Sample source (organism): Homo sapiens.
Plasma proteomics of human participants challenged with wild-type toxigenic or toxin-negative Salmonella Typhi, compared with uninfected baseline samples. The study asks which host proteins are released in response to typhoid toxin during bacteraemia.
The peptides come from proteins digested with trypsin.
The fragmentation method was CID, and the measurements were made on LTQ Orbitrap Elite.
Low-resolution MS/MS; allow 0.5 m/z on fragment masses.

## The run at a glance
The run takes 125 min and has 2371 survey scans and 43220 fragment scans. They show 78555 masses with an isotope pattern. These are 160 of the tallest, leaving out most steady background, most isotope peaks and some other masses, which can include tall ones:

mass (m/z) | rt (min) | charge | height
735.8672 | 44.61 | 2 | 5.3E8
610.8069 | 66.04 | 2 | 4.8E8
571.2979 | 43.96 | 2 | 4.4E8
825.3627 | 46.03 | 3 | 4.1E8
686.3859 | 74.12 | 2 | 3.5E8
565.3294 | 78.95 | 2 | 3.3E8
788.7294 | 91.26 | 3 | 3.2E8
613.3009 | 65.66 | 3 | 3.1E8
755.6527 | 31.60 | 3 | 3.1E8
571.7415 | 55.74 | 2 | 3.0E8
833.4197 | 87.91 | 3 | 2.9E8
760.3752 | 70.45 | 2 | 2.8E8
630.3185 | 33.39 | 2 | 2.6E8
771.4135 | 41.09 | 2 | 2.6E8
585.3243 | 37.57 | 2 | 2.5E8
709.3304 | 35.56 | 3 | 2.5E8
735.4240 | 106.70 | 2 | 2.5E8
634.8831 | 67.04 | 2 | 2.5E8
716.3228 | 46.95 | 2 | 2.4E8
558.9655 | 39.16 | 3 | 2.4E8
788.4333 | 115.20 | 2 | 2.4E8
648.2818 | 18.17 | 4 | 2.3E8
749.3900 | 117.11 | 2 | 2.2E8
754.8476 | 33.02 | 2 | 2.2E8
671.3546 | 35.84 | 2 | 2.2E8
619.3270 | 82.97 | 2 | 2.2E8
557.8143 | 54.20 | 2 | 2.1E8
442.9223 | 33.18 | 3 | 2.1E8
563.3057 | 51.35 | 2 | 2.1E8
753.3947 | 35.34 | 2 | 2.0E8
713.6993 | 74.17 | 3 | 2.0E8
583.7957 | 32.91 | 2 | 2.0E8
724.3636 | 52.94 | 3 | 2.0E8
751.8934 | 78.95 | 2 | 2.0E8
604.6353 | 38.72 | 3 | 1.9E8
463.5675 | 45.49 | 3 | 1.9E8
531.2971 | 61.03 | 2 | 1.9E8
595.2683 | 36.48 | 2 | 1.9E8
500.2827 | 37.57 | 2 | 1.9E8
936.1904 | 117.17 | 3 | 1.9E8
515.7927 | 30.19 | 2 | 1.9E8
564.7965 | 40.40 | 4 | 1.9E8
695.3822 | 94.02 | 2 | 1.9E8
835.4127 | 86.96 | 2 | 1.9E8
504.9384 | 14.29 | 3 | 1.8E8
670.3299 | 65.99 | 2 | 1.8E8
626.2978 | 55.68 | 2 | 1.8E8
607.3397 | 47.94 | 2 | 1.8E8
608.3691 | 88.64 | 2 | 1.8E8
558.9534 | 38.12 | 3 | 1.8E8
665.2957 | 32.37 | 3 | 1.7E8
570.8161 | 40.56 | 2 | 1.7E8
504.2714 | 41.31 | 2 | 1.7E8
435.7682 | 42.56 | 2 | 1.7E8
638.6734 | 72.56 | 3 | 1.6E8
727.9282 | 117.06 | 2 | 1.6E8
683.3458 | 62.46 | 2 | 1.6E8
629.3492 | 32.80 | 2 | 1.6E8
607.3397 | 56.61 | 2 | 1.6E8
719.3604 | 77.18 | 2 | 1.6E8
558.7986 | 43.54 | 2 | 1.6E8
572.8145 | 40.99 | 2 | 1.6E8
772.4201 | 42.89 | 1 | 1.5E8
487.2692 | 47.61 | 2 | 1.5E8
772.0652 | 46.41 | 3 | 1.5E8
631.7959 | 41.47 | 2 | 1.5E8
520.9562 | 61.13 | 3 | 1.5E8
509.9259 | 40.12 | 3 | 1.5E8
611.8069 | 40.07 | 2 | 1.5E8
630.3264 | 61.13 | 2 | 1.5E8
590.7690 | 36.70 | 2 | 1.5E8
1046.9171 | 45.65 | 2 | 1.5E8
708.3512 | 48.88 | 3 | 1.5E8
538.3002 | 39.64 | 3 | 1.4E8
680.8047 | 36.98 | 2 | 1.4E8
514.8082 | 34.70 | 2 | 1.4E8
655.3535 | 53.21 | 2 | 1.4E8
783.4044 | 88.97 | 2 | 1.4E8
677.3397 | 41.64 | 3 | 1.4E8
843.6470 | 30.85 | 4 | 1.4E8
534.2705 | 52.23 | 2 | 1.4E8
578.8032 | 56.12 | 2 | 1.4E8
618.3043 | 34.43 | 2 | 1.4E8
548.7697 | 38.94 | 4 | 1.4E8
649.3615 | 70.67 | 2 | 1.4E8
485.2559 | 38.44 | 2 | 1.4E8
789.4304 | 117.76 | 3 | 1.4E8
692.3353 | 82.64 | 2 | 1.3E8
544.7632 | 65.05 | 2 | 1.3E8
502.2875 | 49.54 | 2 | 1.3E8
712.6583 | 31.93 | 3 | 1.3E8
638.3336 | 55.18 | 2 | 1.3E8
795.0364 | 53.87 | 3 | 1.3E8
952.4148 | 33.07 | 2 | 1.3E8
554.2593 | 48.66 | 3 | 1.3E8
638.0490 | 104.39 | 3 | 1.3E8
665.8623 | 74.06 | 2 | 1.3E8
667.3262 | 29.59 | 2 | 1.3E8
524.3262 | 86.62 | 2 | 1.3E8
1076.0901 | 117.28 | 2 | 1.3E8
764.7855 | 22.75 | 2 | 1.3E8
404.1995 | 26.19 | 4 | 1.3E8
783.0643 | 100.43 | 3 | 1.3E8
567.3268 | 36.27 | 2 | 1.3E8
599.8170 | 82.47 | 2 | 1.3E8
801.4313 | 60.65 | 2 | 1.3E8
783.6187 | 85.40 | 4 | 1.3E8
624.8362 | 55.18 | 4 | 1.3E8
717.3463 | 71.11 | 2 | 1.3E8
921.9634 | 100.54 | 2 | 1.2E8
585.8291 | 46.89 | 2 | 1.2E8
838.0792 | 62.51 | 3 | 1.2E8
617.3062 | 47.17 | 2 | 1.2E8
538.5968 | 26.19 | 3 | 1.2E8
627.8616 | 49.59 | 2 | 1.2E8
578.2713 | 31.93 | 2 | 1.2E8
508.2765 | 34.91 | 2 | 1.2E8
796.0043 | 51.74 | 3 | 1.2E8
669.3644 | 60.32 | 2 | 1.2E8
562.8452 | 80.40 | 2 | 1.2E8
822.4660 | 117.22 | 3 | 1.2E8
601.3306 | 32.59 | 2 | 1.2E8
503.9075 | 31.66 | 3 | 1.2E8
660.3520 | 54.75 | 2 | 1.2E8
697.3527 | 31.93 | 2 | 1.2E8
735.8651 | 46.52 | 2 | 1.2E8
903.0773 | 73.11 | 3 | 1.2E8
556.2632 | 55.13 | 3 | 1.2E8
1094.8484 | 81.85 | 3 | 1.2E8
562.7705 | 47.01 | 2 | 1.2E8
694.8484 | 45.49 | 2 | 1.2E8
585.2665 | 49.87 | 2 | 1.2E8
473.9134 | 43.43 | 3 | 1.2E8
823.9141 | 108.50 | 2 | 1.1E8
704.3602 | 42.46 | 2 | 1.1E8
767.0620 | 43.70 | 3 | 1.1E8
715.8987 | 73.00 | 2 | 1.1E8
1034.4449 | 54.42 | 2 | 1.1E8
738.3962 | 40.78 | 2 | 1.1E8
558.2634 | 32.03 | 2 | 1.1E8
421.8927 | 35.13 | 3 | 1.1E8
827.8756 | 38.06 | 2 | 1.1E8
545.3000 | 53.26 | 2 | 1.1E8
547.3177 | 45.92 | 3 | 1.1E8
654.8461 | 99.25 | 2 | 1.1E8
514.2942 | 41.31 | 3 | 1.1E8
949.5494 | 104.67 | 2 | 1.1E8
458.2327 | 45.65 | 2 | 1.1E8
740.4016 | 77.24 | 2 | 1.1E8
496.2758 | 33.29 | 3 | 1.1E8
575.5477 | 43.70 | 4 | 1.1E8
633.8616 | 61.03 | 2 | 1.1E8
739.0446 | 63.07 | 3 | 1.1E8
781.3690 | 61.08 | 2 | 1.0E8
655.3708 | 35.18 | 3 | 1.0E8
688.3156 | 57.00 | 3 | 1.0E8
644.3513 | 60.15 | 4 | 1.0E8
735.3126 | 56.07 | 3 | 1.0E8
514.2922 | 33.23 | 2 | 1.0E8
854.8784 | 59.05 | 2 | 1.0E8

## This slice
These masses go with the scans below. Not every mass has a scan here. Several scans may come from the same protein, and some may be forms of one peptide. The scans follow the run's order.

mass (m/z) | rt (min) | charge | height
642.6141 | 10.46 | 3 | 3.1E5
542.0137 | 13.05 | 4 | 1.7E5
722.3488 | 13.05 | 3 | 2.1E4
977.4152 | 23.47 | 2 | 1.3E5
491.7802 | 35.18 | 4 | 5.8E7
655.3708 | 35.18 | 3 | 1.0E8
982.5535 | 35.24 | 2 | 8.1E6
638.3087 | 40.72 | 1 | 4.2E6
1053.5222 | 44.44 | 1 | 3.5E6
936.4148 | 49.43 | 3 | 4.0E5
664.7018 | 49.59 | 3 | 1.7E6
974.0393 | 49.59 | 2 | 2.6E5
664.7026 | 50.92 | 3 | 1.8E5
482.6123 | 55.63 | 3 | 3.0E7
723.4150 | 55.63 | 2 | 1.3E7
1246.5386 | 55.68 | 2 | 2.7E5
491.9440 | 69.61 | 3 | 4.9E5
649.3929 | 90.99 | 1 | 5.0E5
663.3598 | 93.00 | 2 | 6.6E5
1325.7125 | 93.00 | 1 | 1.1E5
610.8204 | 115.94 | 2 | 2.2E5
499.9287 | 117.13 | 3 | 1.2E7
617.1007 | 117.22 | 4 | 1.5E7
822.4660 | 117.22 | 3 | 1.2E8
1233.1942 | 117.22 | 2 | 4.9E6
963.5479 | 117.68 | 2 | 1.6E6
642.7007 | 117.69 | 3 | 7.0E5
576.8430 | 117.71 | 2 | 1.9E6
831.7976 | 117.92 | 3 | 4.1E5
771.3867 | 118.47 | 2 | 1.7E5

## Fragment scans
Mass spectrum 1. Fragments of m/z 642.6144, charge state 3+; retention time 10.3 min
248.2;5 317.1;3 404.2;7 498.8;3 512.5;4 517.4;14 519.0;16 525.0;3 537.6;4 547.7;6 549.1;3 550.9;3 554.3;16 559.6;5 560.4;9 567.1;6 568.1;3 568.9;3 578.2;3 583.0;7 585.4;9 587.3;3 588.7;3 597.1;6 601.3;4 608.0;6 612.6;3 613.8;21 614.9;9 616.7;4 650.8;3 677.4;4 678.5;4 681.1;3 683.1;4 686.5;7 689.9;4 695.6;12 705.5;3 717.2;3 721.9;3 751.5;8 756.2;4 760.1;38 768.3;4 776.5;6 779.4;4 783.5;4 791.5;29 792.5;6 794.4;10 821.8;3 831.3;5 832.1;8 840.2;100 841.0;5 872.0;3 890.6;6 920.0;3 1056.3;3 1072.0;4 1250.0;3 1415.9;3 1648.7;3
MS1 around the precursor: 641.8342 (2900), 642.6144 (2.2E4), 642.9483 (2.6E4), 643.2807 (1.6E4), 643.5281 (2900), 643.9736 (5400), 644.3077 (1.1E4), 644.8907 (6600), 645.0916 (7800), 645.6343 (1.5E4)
Labelled peaks: [(404.2, "y3 +QTR"), (517.4, "y4 +L"), (677.4, "y5 +C[+57.0215]"), (791.5, "y6 +N"), (890.6, "y7 +V"), (567.1, "y9²⁺ +NK"), (695.6, "y11²⁺ +EQ"), (760.1, "y12²⁺ +E"), (840.2, "y13²⁺ +C[+57.0215]"), (920.0, "y14²⁺ +C[+57.0215]"), (613.8, "y14³⁺"), (248.2, "b2 +SC[+57.0215]"), (794.4, "b6"), (519.0, "b8²⁺ +NK"), (705.5, "b11²⁺ +VNC[+57.0215]"), (686.5, "y11-H2O²⁺"), (792.5, "y6 iso1")]
Best match: SC[+57.0215]C[+57.0215]EEQNKVNC[+57.0215]LQTR
Confidence: 99%
Other contenders: nothing close

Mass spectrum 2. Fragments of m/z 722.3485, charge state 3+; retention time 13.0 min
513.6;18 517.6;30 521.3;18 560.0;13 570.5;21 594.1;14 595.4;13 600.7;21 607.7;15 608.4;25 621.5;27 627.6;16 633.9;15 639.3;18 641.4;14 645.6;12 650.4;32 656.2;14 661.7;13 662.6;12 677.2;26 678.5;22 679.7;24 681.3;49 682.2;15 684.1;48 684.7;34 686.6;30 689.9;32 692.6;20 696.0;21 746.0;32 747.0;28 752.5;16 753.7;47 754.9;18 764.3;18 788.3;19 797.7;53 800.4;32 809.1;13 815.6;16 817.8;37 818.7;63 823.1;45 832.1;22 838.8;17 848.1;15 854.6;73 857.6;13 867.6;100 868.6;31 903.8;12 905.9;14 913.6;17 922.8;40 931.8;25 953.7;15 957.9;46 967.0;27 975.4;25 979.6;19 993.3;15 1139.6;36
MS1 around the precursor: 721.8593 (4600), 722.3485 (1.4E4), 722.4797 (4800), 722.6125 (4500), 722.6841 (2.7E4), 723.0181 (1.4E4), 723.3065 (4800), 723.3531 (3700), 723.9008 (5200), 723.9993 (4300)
Labelled peaks: [(521.3, "y5"), (764.3, "y7 +QD"), (979.6, "y9 +SK"), (1139.6, "y10 +C[+57.0215]"), (570.5, "y10²⁺"), (752.5, "y13²⁺ +NHI"), (817.8, "y14²⁺ +M"), (867.6, "y15²⁺ +V"), (931.8, "y16²⁺ +K"), (650.4, "y17³⁺ +S"), (684.1, "y18³⁺ +T"), (823.1, "b14²⁺")]
Best match: DTSKVMNHIC[+57.0215]SKQDSISSK
Confidence: 99%
Other contenders: nothing close

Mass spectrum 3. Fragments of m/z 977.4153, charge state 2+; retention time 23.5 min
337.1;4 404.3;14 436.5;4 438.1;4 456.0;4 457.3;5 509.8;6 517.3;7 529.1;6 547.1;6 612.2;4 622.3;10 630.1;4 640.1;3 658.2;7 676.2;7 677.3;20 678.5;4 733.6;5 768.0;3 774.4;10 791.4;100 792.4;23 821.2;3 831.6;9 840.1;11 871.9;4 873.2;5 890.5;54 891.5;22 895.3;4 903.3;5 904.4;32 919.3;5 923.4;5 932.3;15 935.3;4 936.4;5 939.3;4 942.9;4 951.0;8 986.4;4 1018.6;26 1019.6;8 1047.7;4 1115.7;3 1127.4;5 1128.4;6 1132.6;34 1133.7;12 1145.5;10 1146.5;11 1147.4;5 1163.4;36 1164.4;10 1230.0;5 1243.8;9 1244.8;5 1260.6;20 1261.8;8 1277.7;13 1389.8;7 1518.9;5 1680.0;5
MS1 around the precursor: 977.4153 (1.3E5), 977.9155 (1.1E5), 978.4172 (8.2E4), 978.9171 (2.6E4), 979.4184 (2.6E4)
Against scan 1, this peptide measures about 27.99 Da heavier. Recurring here: that scan's y3, y4, y5, y6 and y7.
Labelled peaks: [(404.3, "y3 +QTR"), (517.3, "y4 +L"), (677.3, "y5 +C[+57.0215]"), (791.4, "y6 +N"), (890.5, "y7 +V"), (1018.6, "y8 +K"), (509.8, "y8²⁺"), (1132.6, "y9 +N"), (1260.6, "y10 +Q"), (1389.8, "y11 +E"), (1163.4, "b9"), (774.4, "y6-NH3"), (547.1, "b4-H2O"), (676.2, "b5-H2O"), (919.3, "b7-NH3"), (1145.5, "b9-H2O"), (1146.5, "b9-NH3"), (622.3, "y10-H2O²⁺ or y10-NH3²⁺"), (840.1, "y13²⁺ or b13²⁺"), (678.5, "y5 iso1"), (792.4, "y6 iso1"), (891.5, "y7 iso1"), (1019.6, "y8 iso1"), (1133.7, "y9 iso1"), (1147.4, "b9-NH3 iso1"), (1164.4, "b9 iso1"), (1261.8, "y10 iso1")]
Best match: [+27.9949]-SC[+57.0215]C[+57.0215]EEQNKVNC[+57.0215]LQTR
Confidence: 60%
Other contenders: S[+27.9949]C[+57.0215]C[+57.0215]EEQNKVNC[+57.0215]LQTR [25%]

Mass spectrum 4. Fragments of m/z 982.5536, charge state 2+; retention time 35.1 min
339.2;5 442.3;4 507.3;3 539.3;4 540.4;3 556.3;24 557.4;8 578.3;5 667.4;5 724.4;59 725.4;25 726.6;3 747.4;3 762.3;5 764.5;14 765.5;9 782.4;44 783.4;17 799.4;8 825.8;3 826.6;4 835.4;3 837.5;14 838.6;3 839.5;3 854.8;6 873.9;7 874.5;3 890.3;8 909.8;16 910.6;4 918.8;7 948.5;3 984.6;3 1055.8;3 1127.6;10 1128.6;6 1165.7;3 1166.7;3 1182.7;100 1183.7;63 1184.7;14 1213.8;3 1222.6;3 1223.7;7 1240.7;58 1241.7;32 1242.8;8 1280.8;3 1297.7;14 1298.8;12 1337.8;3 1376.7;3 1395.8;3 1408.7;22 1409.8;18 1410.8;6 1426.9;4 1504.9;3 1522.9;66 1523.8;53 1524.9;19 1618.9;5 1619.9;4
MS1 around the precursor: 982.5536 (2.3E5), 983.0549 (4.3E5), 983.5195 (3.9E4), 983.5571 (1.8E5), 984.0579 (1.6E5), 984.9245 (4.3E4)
Labelled peaks: [(556.3, "y5"), (724.4, "y7 +PA"), (837.5, "y8 +I"), (984.6, "y9 +F"), (1182.7, "y11 +PT"), (1297.7, "y12 +D"), (1522.9, "y14 +PK"), (667.4, "b7"), (782.4, "b8 +D"), (1127.6, "b11 +PTF"), (1240.7, "b12 +I"), (1337.8, "b13 +P"), (1408.7, "b14 +A"), (1618.9, "b16 +PI"), (873.9, "b17²⁺ +Q"), (909.8, "b18²⁺ +A"), (1165.7, "y11-NH3"), (1504.9, "y14-H2O"), (764.5, "b8-H2O"), (1222.6, "b12-H2O"), (1223.7, "b12-NH3"), (557.4, "y5 iso1"), (725.4, "y7 iso1"), (783.4, "b8 iso1"), (838.6, "y8 iso1"), (1128.6, "b11 iso1"), (1183.7, "y11 iso1"), (1241.7, "b12 iso1"), (1298.8, "y12 iso1"), (1409.8, "b14 iso1"), (1523.8, "y14 iso1"), (1619.9, "b16 iso1")]
Best match: ANAGKPKDPTFIPAPIQAK
Confidence: 99%
Other contenders: nothing close

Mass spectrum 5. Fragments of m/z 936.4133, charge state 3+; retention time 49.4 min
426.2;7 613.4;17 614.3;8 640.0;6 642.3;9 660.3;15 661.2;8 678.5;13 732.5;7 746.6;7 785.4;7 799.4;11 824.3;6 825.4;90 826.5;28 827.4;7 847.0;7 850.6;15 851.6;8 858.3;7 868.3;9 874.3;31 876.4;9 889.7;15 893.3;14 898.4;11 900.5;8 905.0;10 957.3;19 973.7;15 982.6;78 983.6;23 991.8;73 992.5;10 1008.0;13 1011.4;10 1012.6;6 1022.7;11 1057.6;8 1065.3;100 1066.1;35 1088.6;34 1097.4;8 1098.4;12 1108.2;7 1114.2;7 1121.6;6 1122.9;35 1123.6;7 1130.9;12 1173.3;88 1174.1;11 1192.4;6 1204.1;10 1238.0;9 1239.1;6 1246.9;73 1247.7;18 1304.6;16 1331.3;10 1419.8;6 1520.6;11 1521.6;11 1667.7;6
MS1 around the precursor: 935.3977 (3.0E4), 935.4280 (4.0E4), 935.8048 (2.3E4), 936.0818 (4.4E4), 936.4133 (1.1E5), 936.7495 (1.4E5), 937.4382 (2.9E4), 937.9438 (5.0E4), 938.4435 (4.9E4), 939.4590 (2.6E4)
Labelled peaks: [(613.4, "y5"), (825.4, "y7 +PD"), (1011.4, "y9 +AD"), (850.6, "y14²⁺"), (957.3, "y16²⁺ +N[+0.9840]V"), (1065.3, "y18²⁺ +SE"), (1122.9, "y19²⁺ +D"), (1173.3, "y20²⁺ +T"), (1246.9, "y21²⁺ +F"), (678.5, "b6"), (991.8, "b17²⁺"), (1098.4, "b19²⁺ +PD"), (732.5, "b19³⁺"), (1331.3, "b23²⁺"), (1114.2, "y19-H2O²⁺"), (660.3, "b6-H2O"), (876.4, "b8-H2O"), (614.3, "y5 iso1"), (661.2, "b6-H2O iso1"), (826.5, "y7 iso1")]
Best match: EGKFTDSEN[+0.9840]VC[+57.0215]QERDADPDTFFAK
Confidence: 30%
Other contenders: EGKFTDSENVC[+57.0215]Q[+0.9840]ERDADPDTFFAK [25%]; EGKFTDSENVC[+57.0215]QERDADPDTFFAK as its M+1 isotope [20%]

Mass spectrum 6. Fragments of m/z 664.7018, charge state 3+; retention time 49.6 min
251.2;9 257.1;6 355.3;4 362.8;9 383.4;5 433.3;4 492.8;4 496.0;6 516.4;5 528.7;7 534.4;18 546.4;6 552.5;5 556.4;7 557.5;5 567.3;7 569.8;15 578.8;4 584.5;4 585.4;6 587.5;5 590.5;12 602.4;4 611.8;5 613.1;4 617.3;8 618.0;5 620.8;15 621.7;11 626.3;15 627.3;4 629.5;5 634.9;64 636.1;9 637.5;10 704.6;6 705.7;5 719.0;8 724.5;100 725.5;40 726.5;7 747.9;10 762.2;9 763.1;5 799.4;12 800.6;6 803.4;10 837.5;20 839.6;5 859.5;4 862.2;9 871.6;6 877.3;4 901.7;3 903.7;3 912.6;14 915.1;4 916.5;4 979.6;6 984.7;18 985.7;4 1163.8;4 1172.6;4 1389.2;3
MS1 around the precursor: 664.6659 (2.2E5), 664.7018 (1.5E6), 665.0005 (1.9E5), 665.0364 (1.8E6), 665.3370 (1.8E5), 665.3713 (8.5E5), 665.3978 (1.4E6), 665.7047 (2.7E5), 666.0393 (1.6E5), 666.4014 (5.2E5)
Labelled peaks: none
Best match: unknown

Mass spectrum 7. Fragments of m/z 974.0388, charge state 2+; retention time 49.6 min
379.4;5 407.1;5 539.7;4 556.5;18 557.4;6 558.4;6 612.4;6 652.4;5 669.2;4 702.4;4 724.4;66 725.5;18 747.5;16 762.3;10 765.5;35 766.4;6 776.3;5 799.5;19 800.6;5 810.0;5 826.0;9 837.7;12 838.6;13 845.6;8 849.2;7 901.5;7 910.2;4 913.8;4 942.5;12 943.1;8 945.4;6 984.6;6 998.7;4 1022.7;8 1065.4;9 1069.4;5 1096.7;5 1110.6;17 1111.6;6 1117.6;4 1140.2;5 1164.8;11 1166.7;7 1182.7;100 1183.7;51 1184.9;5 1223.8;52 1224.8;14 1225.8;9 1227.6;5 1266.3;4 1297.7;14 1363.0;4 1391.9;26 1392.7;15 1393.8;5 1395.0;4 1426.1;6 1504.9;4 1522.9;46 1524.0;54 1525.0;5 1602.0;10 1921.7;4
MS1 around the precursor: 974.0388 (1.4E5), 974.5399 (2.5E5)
Relative to scan 4, the neutral mass is about 17.03 Da lighter. Recurring here: that scan's y5, y7, y8, y9, y11, y12 and y14. Shifted by that mass: scan 4's b8 to 765.5, b11 to 1110.6, b12 to 1223.8, b14 to 1391.9, b16 to 1602.0.
Labelled peaks: [(556.5, "y5"), (724.4, "y7 +PA"), (837.7, "y8 +I"), (984.6, "y9 +F"), (1182.7, "y11 +PT"), (1297.7, "y12 +D"), (1426.1, "y13 +K"), (1522.9, "y14 +P"), (762.3, "y14²⁺"), (826.0, "y15²⁺ +K"), (765.5, "b8"), (1110.6, "b11 +PTF"), (1223.8, "b12 +I"), (1391.9, "b14 +PA"), (1602.0, "b16 +PI"), (1164.8, "y11-H2O"), (1504.9, "y14-H2O"), (407.1, "b5-H2O"), (747.5, "b8-H2O"), (945.4, "b10-H2O"), (845.6, "b9-NH3 or y16-H2O²⁺"), (557.4, "y5 iso1"), (725.5, "y7 iso1"), (766.4, "b8 iso1"), (1111.6, "b11 iso1"), (1183.7, "y11 iso1"), (1224.8, "b12 iso1"), (1392.7, "b14 iso1"), (1524.0, "y14 iso1")]
Best match: AN[-17.0265]AGKPKDPTFIPAPIQAK
Confidence: 65%
Other contenders: nothing close

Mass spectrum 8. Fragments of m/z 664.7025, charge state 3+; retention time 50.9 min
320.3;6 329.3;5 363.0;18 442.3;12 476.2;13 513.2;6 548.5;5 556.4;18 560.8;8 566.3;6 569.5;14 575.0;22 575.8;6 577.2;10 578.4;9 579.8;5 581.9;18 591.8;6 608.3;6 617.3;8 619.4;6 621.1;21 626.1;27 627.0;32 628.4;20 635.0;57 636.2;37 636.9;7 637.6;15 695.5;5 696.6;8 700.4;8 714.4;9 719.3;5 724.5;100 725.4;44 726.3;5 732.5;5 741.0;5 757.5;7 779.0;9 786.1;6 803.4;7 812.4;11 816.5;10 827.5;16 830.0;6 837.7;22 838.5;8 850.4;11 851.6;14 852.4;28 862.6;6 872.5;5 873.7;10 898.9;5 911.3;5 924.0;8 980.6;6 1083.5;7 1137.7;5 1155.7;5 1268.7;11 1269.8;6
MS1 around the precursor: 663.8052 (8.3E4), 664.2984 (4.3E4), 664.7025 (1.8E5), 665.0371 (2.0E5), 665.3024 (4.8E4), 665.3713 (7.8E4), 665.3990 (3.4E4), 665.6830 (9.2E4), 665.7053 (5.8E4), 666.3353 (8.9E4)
Labelled peaks: [(556.4, "y5"), (724.5, "y7 +PA"), (363.0, "y7²⁺"), (837.7, "y8 +I"), (442.3, "b5"), (695.5, "b7 +PK[+27.9949]"), (1155.7, "b11"), (578.4, "b11²⁺"), (1268.7, "b12 +I"), (635.0, "b12²⁺"), (924.0, "b18²⁺"), (329.3, "y3-NH3"), (1137.7, "b11-H2O"), (569.5, "b11-H2O²⁺"), (725.4, "y7 iso1"), (838.5, "y8 iso1"), (1269.8, "b12 iso1")]
Best match: ANAGKPK[+27.9949]DPTFIPAPIQAK
Confidence: 20%
Other contenders: [+27.9949]-ANAGKPKDPTFIPAPIQAK [15%]

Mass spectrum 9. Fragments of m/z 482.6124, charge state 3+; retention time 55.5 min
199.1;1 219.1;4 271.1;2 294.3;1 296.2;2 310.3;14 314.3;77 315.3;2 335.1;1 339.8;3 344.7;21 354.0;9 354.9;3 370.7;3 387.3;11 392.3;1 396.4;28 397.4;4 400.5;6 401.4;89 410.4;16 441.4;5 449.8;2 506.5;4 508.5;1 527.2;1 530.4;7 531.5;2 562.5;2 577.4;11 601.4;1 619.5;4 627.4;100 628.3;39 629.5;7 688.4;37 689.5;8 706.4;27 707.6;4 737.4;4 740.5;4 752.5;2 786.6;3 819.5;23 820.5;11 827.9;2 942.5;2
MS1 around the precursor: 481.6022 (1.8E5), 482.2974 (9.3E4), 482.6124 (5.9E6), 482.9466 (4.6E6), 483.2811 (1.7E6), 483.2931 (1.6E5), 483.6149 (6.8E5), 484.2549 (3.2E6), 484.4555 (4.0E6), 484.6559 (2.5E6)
Labelled peaks: [(401.4, "y3 +LLR"), (530.4, "y4 +E"), (627.4, "y5 +P"), (314.3, "y5²⁺"), (740.5, "y6 +I"), (370.7, "y6²⁺"), (619.5, "b5"), (310.3, "b5²⁺"), (706.4, "b6 +S"), (354.0, "b6²⁺"), (819.5, "b7 +I"), (410.4, "b7²⁺"), (387.3, "b10³⁺ +PEL"), (688.4, "b6-H2O"), (344.7, "b6-H2O²⁺"), (531.5, "y4 iso1"), (628.3, "y5 iso1"), (689.5, "b6-H2O iso1"), (707.6, "b6 iso1"), (820.5, "b7 iso1")]
Best match: RHPDLSIPELLR
Confidence: 99%
Other contenders: nothing close

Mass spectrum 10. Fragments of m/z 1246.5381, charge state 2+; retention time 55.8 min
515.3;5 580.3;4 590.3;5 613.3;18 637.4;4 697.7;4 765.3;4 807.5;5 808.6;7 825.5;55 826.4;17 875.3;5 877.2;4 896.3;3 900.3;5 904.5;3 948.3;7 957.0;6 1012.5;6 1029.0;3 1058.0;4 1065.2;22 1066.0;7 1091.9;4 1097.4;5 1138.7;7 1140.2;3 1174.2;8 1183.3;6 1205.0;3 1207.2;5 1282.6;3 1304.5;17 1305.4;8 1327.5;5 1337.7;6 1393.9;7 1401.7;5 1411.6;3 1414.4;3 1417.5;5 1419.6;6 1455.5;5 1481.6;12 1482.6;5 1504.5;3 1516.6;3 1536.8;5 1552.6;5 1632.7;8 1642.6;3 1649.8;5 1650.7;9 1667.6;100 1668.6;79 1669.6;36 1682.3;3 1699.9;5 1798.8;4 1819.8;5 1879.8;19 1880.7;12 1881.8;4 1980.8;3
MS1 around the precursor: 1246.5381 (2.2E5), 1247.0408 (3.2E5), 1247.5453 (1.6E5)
Labelled peaks: [(613.3, "y5"), (825.5, "y7 +PD"), (1282.6, "y11"), (1411.6, "y12 +E"), (1699.9, "y14 +C[+57.0215]Q"), (1798.8, "y15 +V"), (957.0, "y16²⁺ +N"), (1065.2, "y18²⁺ +SE"), (580.3, "b5"), (1481.6, "b12"), (1552.6, "b13 +A"), (1667.6, "b14 +D"), (1879.8, "b16 +PD"), (1980.8, "b17 +T"), (807.5, "y7-H2O"), (1650.7, "b14-NH3"), (826.4, "y7 iso1"), (1482.6, "b12 iso1"), (1668.6, "b14 iso1"), (1880.7, "b16 iso1")]
Best match: FTDSENVC[+57.0215]QERDADPDTFFAK
Confidence: 99%
Other contenders: nothing close

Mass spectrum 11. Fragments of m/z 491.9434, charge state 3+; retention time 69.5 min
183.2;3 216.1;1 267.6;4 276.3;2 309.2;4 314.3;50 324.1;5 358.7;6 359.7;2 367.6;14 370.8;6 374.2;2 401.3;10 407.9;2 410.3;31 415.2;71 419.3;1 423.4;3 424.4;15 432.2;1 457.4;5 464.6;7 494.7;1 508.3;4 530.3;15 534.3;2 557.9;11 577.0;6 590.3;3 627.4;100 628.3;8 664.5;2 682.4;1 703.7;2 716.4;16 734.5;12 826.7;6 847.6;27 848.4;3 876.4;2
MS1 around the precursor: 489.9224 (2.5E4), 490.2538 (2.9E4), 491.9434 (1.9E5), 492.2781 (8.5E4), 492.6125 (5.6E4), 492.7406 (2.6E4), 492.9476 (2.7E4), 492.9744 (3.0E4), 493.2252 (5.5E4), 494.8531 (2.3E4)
Compared with scan 9, this peptide measures about 27.99 Da heavier. Recurring here: scan 9's y3, y4, y5, y5²⁺ and y6²⁺. Shifted by that mass, divided by the ion's charge: that scan's b5²⁺ to 324.1, b6 to 734.5, b6²⁺ to 367.6, b7 to 847.6, b7²⁺ to 424.4.
Labelled peaks: [(401.3, "y3 +LLR"), (530.3, "y4 +E"), (627.4, "y5 +P"), (314.3, "y5²⁺"), (370.8, "y6²⁺ +I"), (577.0, "y10²⁺"), (419.3, "b3 +[+27.9949]-RHP"), (534.3, "b4 +D"), (267.6, "b4²⁺"), (324.1, "b5²⁺ +L"), (734.5, "b6 +S"), (367.6, "b6²⁺"), (847.6, "b7 +I"), (424.4, "b7²⁺"), (716.4, "b6-H2O"), (415.2, "b7-H2O²⁺"), (628.3, "y5 iso1"), (848.4, "b7 iso1")]
Best match: [+27.9949]-RHPDLSIPELLR
Confidence: 80%
Other contenders: nothing close

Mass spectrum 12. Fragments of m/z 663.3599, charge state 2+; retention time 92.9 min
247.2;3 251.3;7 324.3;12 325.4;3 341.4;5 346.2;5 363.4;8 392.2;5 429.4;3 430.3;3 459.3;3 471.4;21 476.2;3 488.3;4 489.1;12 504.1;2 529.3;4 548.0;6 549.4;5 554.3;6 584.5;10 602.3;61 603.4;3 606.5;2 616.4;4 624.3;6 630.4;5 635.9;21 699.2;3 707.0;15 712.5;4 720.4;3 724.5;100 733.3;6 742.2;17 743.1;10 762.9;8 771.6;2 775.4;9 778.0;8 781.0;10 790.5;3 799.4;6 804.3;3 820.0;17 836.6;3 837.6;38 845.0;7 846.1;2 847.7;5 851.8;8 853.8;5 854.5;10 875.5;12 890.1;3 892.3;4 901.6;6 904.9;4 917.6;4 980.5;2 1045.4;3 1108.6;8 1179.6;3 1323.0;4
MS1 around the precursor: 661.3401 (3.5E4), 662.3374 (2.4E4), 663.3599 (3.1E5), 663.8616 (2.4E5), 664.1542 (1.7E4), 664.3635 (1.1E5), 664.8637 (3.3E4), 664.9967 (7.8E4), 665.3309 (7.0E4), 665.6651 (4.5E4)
Against scan 4, this peptide measures about 638.39 Da lighter. The peaks in common include scan 4's y7 and y8. Moved by the same mass: scan 4's b11 to 489.1 (b4 here), b12 to 602.3 (b5 here), b16 to 980.5 (b9 here), y9 to 346.2 (y3 here).
Labelled peaks: [(346.2, "y3 +QAK"), (459.3, "y4 +I"), (724.5, "y7 +PAP"), (837.6, "y8 +I"), (489.1, "b4"), (602.3, "b5 +I"), (980.5, "b9"), (1108.6, "b10 +Q"), (1179.6, "b11 +A"), (324.3, "b3-H2O"), (471.4, "b4-H2O"), (603.4, "b5 iso1")]
Best match: [+27.9949]-DPTFIPAPIQAK
Confidence: 85%
Other contenders: nothing close

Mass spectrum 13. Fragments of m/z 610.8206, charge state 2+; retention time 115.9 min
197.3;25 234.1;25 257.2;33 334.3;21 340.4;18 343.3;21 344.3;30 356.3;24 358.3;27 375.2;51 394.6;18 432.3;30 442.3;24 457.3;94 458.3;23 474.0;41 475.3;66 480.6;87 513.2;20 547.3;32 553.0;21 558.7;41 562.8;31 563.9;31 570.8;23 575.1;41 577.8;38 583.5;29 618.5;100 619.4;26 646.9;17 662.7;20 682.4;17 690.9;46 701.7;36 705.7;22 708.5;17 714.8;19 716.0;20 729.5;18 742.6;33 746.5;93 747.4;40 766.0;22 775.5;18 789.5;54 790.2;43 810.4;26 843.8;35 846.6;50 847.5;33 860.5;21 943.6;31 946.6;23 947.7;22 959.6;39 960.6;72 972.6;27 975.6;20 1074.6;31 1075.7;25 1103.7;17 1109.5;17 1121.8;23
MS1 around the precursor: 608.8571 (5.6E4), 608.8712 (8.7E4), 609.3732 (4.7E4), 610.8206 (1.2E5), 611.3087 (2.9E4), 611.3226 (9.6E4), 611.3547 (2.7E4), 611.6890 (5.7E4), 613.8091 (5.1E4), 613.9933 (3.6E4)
Labelled peaks: [(375.2, "y3 +EVK"), (432.3, "y4 +G"), (618.5, "y5 +W"), (746.5, "y6 +Q"), (946.6, "y8 +SL"), (474.0, "y8²⁺"), (547.3, "y9²⁺ +F"), (475.3, "b4"), (789.5, "b6 +QW"), (846.6, "b7 +G"), (975.6, "b8 +E"), (1074.6, "b9 +V"), (358.3, "y3-NH3"), (257.2, "b2-H2O"), (344.3, "b3-H2O"), (457.3, "b4-H2O"), (334.3, "a3"), (458.3, "b4-H2O iso1"), (619.4, "y5 iso1"), (747.4, "y6 iso1"), (847.5, "b7 iso1")]
Best match: [+27.9949]-VFSLQWGEVK
Confidence: 90%
Other contenders: nothing close

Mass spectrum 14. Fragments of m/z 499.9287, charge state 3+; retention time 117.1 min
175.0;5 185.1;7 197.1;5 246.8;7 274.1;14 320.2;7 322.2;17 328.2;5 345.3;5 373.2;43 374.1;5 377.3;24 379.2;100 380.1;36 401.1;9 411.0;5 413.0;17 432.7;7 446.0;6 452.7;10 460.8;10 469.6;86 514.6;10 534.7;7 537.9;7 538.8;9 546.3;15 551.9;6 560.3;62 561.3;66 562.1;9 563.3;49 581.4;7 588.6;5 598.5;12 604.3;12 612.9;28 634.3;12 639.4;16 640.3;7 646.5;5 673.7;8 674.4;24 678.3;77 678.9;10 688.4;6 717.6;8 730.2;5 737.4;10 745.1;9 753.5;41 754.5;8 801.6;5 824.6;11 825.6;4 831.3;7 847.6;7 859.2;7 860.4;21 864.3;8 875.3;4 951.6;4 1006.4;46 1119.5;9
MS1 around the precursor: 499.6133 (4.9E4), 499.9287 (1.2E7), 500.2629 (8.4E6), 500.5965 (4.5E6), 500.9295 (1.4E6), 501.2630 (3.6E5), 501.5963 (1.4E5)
Labelled peaks: [(175.0, "y1 +R"), (322.2, "y2 +F"), (379.2, "y3 +G"), (246.8, "y4²⁺ +L"), (639.4, "y5 +F"), (320.2, "y5²⁺"), (753.5, "y6 +N"), (377.3, "y6²⁺"), (824.6, "y7 +A"), (413.0, "y7²⁺"), (469.6, "y8²⁺ +L"), (563.3, "y10²⁺ +GM"), (612.9, "y11²⁺ +V"), (678.3, "y12²⁺ +M"), (274.1, "b3 +AAM"), (561.3, "b6 +VGM"), (674.4, "b7 +L"), (1006.4, "b10 +ANF"), (1119.5, "b11 +L"), (560.3, "b11²⁺"), (345.3, "a4"), (373.2, "b4 or b8²⁺"), (380.1, "y3 iso1"), (562.1, "b6 iso1"), (640.3, "y5 iso1"), (754.5, "y6 iso1"), (825.6, "y7 iso1")]
Best match: AAMVGMLANFLGFR
Confidence: 99%
Other contenders: nothing close

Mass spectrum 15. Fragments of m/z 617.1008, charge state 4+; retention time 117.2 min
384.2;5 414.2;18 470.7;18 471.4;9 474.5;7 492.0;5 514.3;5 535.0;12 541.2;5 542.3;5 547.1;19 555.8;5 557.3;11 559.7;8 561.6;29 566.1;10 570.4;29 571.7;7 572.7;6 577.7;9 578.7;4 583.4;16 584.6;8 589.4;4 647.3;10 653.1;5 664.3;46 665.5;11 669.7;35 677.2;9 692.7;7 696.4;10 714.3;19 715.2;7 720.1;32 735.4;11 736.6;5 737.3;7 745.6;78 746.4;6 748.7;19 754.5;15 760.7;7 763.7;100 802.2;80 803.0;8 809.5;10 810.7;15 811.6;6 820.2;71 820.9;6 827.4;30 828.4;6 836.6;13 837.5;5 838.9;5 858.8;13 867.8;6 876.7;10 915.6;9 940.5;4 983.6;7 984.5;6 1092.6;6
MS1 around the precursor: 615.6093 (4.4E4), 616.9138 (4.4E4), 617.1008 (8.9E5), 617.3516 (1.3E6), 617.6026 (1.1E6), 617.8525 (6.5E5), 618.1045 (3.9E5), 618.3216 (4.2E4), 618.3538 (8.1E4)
Labelled peaks: [(664.3, "y6"), (735.4, "y7 +A"), (836.6, "y8 +T"), (983.6, "y9 +F"), (570.4, "y11²⁺ +GV"), (669.7, "y13²⁺ +VV"), (720.1, "y14²⁺ +T"), (763.7, "y15²⁺ +S"), (820.2, "y16²⁺ +L"), (547.1, "y16³⁺"), (876.7, "y17²⁺ +L"), (714.3, "b7"), (827.4, "b8 +L"), (940.5, "b9 +L"), (647.3, "y6-NH3"), (384.2, "b4-H2O"), (696.4, "b7-H2O"), (754.5, "y15-H2O²⁺ or y22-H2O³⁺"), (665.5, "y6 iso1"), (715.2, "b7 iso1"), (736.6, "y7 iso1"), (828.4, "b8 iso1"), (837.5, "y8 iso1")]
Best match: ADSQAQLLLSTVVGVFTAPGLHLK
Confidence: 99%
Other contenders: nothing close

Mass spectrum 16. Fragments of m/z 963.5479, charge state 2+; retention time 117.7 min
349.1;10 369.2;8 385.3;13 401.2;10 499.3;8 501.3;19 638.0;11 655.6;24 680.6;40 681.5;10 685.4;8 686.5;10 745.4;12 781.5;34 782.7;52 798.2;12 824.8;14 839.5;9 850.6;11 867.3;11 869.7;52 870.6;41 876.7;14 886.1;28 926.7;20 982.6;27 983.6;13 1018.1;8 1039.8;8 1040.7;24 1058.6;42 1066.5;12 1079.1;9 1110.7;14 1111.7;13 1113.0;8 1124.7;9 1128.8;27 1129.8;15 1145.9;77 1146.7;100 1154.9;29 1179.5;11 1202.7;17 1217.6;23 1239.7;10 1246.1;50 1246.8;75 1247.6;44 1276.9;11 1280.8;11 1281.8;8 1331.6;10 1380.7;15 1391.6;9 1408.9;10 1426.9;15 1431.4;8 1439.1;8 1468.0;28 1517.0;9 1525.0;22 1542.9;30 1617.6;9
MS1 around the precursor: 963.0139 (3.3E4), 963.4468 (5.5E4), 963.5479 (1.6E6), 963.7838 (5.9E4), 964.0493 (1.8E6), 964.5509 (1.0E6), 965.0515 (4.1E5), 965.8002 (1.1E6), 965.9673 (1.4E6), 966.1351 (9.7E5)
Labelled peaks: [(385.3, "y3 +LPR"), (680.6, "y6 +PVV"), (1128.8, "y10"), (1426.9, "y13 +QGL"), (401.2, "b3 +[+27.9949]-QPF"), (685.4, "b6 +VQG"), (869.7, "b8 +LA"), (982.6, "b9 +L"), (1145.9, "b10 +Y"), (1246.8, "b11 +T"), (926.7, "y8-H2O"), (1039.8, "y9-H2O"), (1040.7, "y9-NH3"), (1525.0, "b14-NH3"), (781.5, "y7 or b7-NH3"), (681.5, "y6 iso1"), (983.6, "b9 iso1"), (1129.8, "y10 iso1"), (1247.6, "b11 iso1")]
Best match: [+27.9949]-QPFVQGLALYTPVVLPR
Confidence: 90%
Other contenders: nothing close

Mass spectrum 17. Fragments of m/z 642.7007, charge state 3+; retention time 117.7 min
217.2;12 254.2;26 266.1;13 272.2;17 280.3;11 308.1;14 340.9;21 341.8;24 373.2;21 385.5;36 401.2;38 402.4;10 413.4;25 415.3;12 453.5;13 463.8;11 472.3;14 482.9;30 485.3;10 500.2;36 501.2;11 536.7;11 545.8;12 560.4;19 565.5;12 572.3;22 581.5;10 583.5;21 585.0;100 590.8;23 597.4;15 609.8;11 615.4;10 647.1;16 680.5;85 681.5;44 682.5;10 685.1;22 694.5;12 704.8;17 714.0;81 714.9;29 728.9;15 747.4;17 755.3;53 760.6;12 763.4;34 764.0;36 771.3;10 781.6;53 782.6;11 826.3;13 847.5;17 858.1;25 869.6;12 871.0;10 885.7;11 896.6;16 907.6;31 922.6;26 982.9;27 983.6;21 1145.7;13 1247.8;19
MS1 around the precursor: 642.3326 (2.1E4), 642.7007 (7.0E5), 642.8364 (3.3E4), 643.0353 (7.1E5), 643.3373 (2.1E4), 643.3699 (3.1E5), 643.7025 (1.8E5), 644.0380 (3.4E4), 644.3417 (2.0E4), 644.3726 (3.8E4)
Same neutral mass as scan 16, in a different charge state and at about the same time. Recurring here: that scan's b3, b8, b10, y3 and y6.
Labelled peaks: [(272.2, "y2 +PR"), (385.5, "y3 +L"), (583.5, "y5 +VV"), (680.5, "y6 +P"), (340.9, "y6²⁺"), (781.6, "y7 +T"), (714.0, "y13²⁺"), (763.4, "y14²⁺ +V"), (885.7, "y16²⁺ +PF"), (254.2, "b2 +[+27.9949]-QP"), (401.2, "b3 +F"), (500.2, "b4 +V"), (869.6, "b8"), (1145.7, "b10 +LY"), (482.9, "b9-H2O²⁺"), (373.2, "a3"), (501.2, "b4 iso1"), (681.5, "y6 iso1"), (782.6, "y7 iso1")]
Best match: [+27.9949]-QPFVQGLALYTPVVLPR
Confidence: 90%
Other contenders: nothing close

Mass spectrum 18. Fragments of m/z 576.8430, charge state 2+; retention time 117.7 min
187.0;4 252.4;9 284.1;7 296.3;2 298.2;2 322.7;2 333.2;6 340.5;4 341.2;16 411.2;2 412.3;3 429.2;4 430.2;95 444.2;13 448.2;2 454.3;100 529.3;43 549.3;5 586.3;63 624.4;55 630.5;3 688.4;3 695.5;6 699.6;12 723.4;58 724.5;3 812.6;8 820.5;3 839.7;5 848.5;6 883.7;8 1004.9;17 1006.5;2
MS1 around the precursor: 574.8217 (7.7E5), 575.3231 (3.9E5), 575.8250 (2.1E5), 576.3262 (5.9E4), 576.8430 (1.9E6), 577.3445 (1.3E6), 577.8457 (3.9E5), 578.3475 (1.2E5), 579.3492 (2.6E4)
Labelled peaks: [(333.2, "y2 +WK"), (430.2, "y3 +P"), (529.3, "y4 +V"), (586.3, "y5 +G"), (699.6, "y6 +L"), (812.6, "y7 +I"), (341.2, "b3 +[+27.9949]-LQA"), (454.3, "b4 +I"), (624.4, "b6 +LG"), (723.4, "b7 +V"), (820.5, "b8 +P"), (1006.5, "b9 +W"), (412.3, "y3-H2O"), (549.3, "b5-H2O"), (695.5, "a7"), (724.5, "b7 iso1")]
Best match: [+27.9949]-LQAILGVPWK
Confidence: 90%
Other contenders: nothing close

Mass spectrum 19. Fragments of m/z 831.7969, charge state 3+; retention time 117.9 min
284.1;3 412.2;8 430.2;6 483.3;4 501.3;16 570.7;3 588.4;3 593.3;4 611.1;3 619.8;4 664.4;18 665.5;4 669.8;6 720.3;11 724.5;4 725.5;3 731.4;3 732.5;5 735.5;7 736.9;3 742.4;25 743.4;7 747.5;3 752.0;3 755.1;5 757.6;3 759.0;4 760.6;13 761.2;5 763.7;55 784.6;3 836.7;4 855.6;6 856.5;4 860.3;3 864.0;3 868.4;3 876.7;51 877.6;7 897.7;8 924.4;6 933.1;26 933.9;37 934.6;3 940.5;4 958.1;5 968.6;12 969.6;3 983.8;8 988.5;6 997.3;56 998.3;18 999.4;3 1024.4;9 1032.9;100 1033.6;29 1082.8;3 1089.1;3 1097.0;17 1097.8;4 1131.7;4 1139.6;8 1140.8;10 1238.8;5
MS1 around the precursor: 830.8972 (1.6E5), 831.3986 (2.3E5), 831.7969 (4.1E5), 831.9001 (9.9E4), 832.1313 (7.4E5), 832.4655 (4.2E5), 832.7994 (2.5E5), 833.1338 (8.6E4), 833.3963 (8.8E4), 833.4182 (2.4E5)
Relative to scan 15, the neutral mass is about 27.99 Da heavier. Shared peaks include scan 15's y6, y7, y8, y14²⁺, y15²⁺ and y17²⁺. Shifted by that mass: scan 15's b7 to 742.4, b8 to 855.6, b9 to 968.6.
Labelled peaks: [(664.4, "y6"), (735.5, "y7 +A"), (836.7, "y8 +T"), (1082.8, "y10 +VF"), (1238.8, "y12 +VG"), (720.3, "y14²⁺ +TV"), (763.7, "y15²⁺ +S"), (876.7, "y17²⁺ +LL"), (933.1, "y18²⁺ +L"), (997.3, "y19²⁺ +Q"), (1032.9, "y20²⁺ +A"), (1097.0, "y21²⁺ +Q"), (760.6, "y22³⁺ +S"), (430.2, "b4"), (501.3, "b5 +A"), (742.4, "b7 +QL"), (855.6, "b8 +L"), (968.6, "b9 +L"), (412.2, "b4-H2O"), (483.3, "b5-H2O"), (940.5, "a9"), (1139.6, "b11-NH3 or y11"), (665.5, "y6 iso1"), (743.4, "b7 iso1"), (856.5, "b8 iso1"), (969.6, "b9 iso1")]
Best match: [+27.9949]-ADSQAQLLLSTVVGVFTAPGLHLK
Confidence: 85%
Other contenders: nothing close

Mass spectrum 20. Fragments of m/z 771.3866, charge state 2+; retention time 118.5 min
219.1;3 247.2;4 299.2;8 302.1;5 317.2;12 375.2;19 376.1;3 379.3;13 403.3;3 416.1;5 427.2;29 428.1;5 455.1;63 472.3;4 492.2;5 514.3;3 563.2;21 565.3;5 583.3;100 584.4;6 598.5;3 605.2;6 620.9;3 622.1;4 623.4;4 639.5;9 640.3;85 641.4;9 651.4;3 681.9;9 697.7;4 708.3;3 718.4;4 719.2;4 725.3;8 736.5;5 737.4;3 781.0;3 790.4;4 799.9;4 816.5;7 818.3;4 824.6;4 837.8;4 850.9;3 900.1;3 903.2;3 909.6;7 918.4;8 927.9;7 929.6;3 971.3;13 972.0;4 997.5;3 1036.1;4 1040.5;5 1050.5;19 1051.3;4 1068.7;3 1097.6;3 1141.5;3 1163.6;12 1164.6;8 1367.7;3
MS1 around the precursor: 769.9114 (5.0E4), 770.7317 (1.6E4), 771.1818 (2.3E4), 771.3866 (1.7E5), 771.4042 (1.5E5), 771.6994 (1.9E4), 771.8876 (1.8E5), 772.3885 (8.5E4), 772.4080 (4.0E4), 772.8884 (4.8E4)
Labelled peaks: [(379.3, "y3 +GFR"), (492.2, "y4 +L"), (639.5, "y5 +F"), (620.9, "y11²⁺"), (302.1, "b3 +[+27.9949]-AAM"), (605.2, "b6 +VGM[+15.9949]"), (718.4, "b7 +L"), (1050.5, "b10 +ANF"), (1163.6, "b11 +L"), (1367.7, "b13 +GF"), (1051.3, "b10 iso1"), (1164.6, "b11 iso1")]
Best match: [+27.9949]-AAMVGM[+15.9949]LANFLGFR
Confidence: 40%
Other contenders: nothing close

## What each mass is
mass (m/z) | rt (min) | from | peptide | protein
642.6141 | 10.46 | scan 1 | SC[+57.0215]C[+57.0215]EEQNKVNC[+57.0215]LQTR | AFM
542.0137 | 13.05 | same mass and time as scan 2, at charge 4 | DTSKVMNHIC[+57.0215]SKQDSISSK | AFM
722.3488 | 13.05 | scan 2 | DTSKVMNHIC[+57.0215]SKQDSISSK | AFM
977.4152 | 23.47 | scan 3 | [+27.9949]-SC[+57.0215]C[+57.0215]EEQNKVNC[+57.0215]LQTR (site uncertain) | AFM
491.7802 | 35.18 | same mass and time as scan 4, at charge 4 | ANAGKPKDPTFIPAPIQAK | AGT
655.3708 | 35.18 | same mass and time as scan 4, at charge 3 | ANAGKPKDPTFIPAPIQAK | AGT
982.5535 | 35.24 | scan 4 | ANAGKPKDPTFIPAPIQAK | AGT
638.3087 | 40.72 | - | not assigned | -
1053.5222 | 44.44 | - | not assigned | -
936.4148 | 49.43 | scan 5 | EGKFTDSEN[+0.9840]VC[+57.0215]QERDADPDTFFAK (only a guess) | AFM, if the peptide is right
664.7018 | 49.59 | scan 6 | not assigned | -
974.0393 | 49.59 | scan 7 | AN[-17.0265]AGKPKDPTFIPAPIQAK (uncertain) | AGT, if the peptide is right
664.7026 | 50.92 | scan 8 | ANAGKPK[+27.9949]DPTFIPAPIQAK (only a guess) | AGT, if the peptide is right
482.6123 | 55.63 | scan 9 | RHPDLSIPELLR | AFM
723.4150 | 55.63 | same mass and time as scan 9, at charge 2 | RHPDLSIPELLR | AFM
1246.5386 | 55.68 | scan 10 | FTDSENVC[+57.0215]QERDADPDTFFAK | AFM
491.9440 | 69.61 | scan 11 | [+27.9949]-RHPDLSIPELLR (uncertain) | AFM, if the peptide is right
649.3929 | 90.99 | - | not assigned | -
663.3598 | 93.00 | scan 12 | [+27.9949]-DPTFIPAPIQAK | AGT
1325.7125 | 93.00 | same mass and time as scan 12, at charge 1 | [+27.9949]-DPTFIPAPIQAK | AGT
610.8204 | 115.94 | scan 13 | [+27.9949]-VFSLQWGEVK | CFI
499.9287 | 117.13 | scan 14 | AAMVGMLANFLGFR | AGT
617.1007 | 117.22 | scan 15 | ADSQAQLLLSTVVGVFTAPGLHLK | AGT
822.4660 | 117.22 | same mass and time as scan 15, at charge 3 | ADSQAQLLLSTVVGVFTAPGLHLK | AGT
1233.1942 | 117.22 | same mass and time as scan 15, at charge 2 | ADSQAQLLLSTVVGVFTAPGLHLK | AGT
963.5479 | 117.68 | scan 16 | [+27.9949]-QPFVQGLALYTPVVLPR | AGT
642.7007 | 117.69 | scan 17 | [+27.9949]-QPFVQGLALYTPVVLPR | AGT
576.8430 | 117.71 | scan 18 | [+27.9949]-LQAILGVPWK | AGT
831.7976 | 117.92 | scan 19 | [+27.9949]-ADSQAQLLLSTVVGVFTAPGLHLK | AGT
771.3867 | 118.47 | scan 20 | [+27.9949]-AAMVGM[+15.9949]LANFLGFR (only a guess) | AGT, if the peptide is right

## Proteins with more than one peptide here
- Scans 1, 2, 3, 9 and 10: 4 peptides of Afamin (AFM, P43652). These scans cover residues 191-205, 280-298, 333-353 and 361-372 of its 599 residues. Scans 5 and 11 may belong here too.
- Scans 4, 12, 14, 15, 16, 17, 18 and 19: 6 peptides of Angiotensinogen (AGT, P01019). These scans cover residues 48-66, 94-107, 149-158 and 188-228 of its 476 residues. Scans 7, 8 and 20 may belong here too.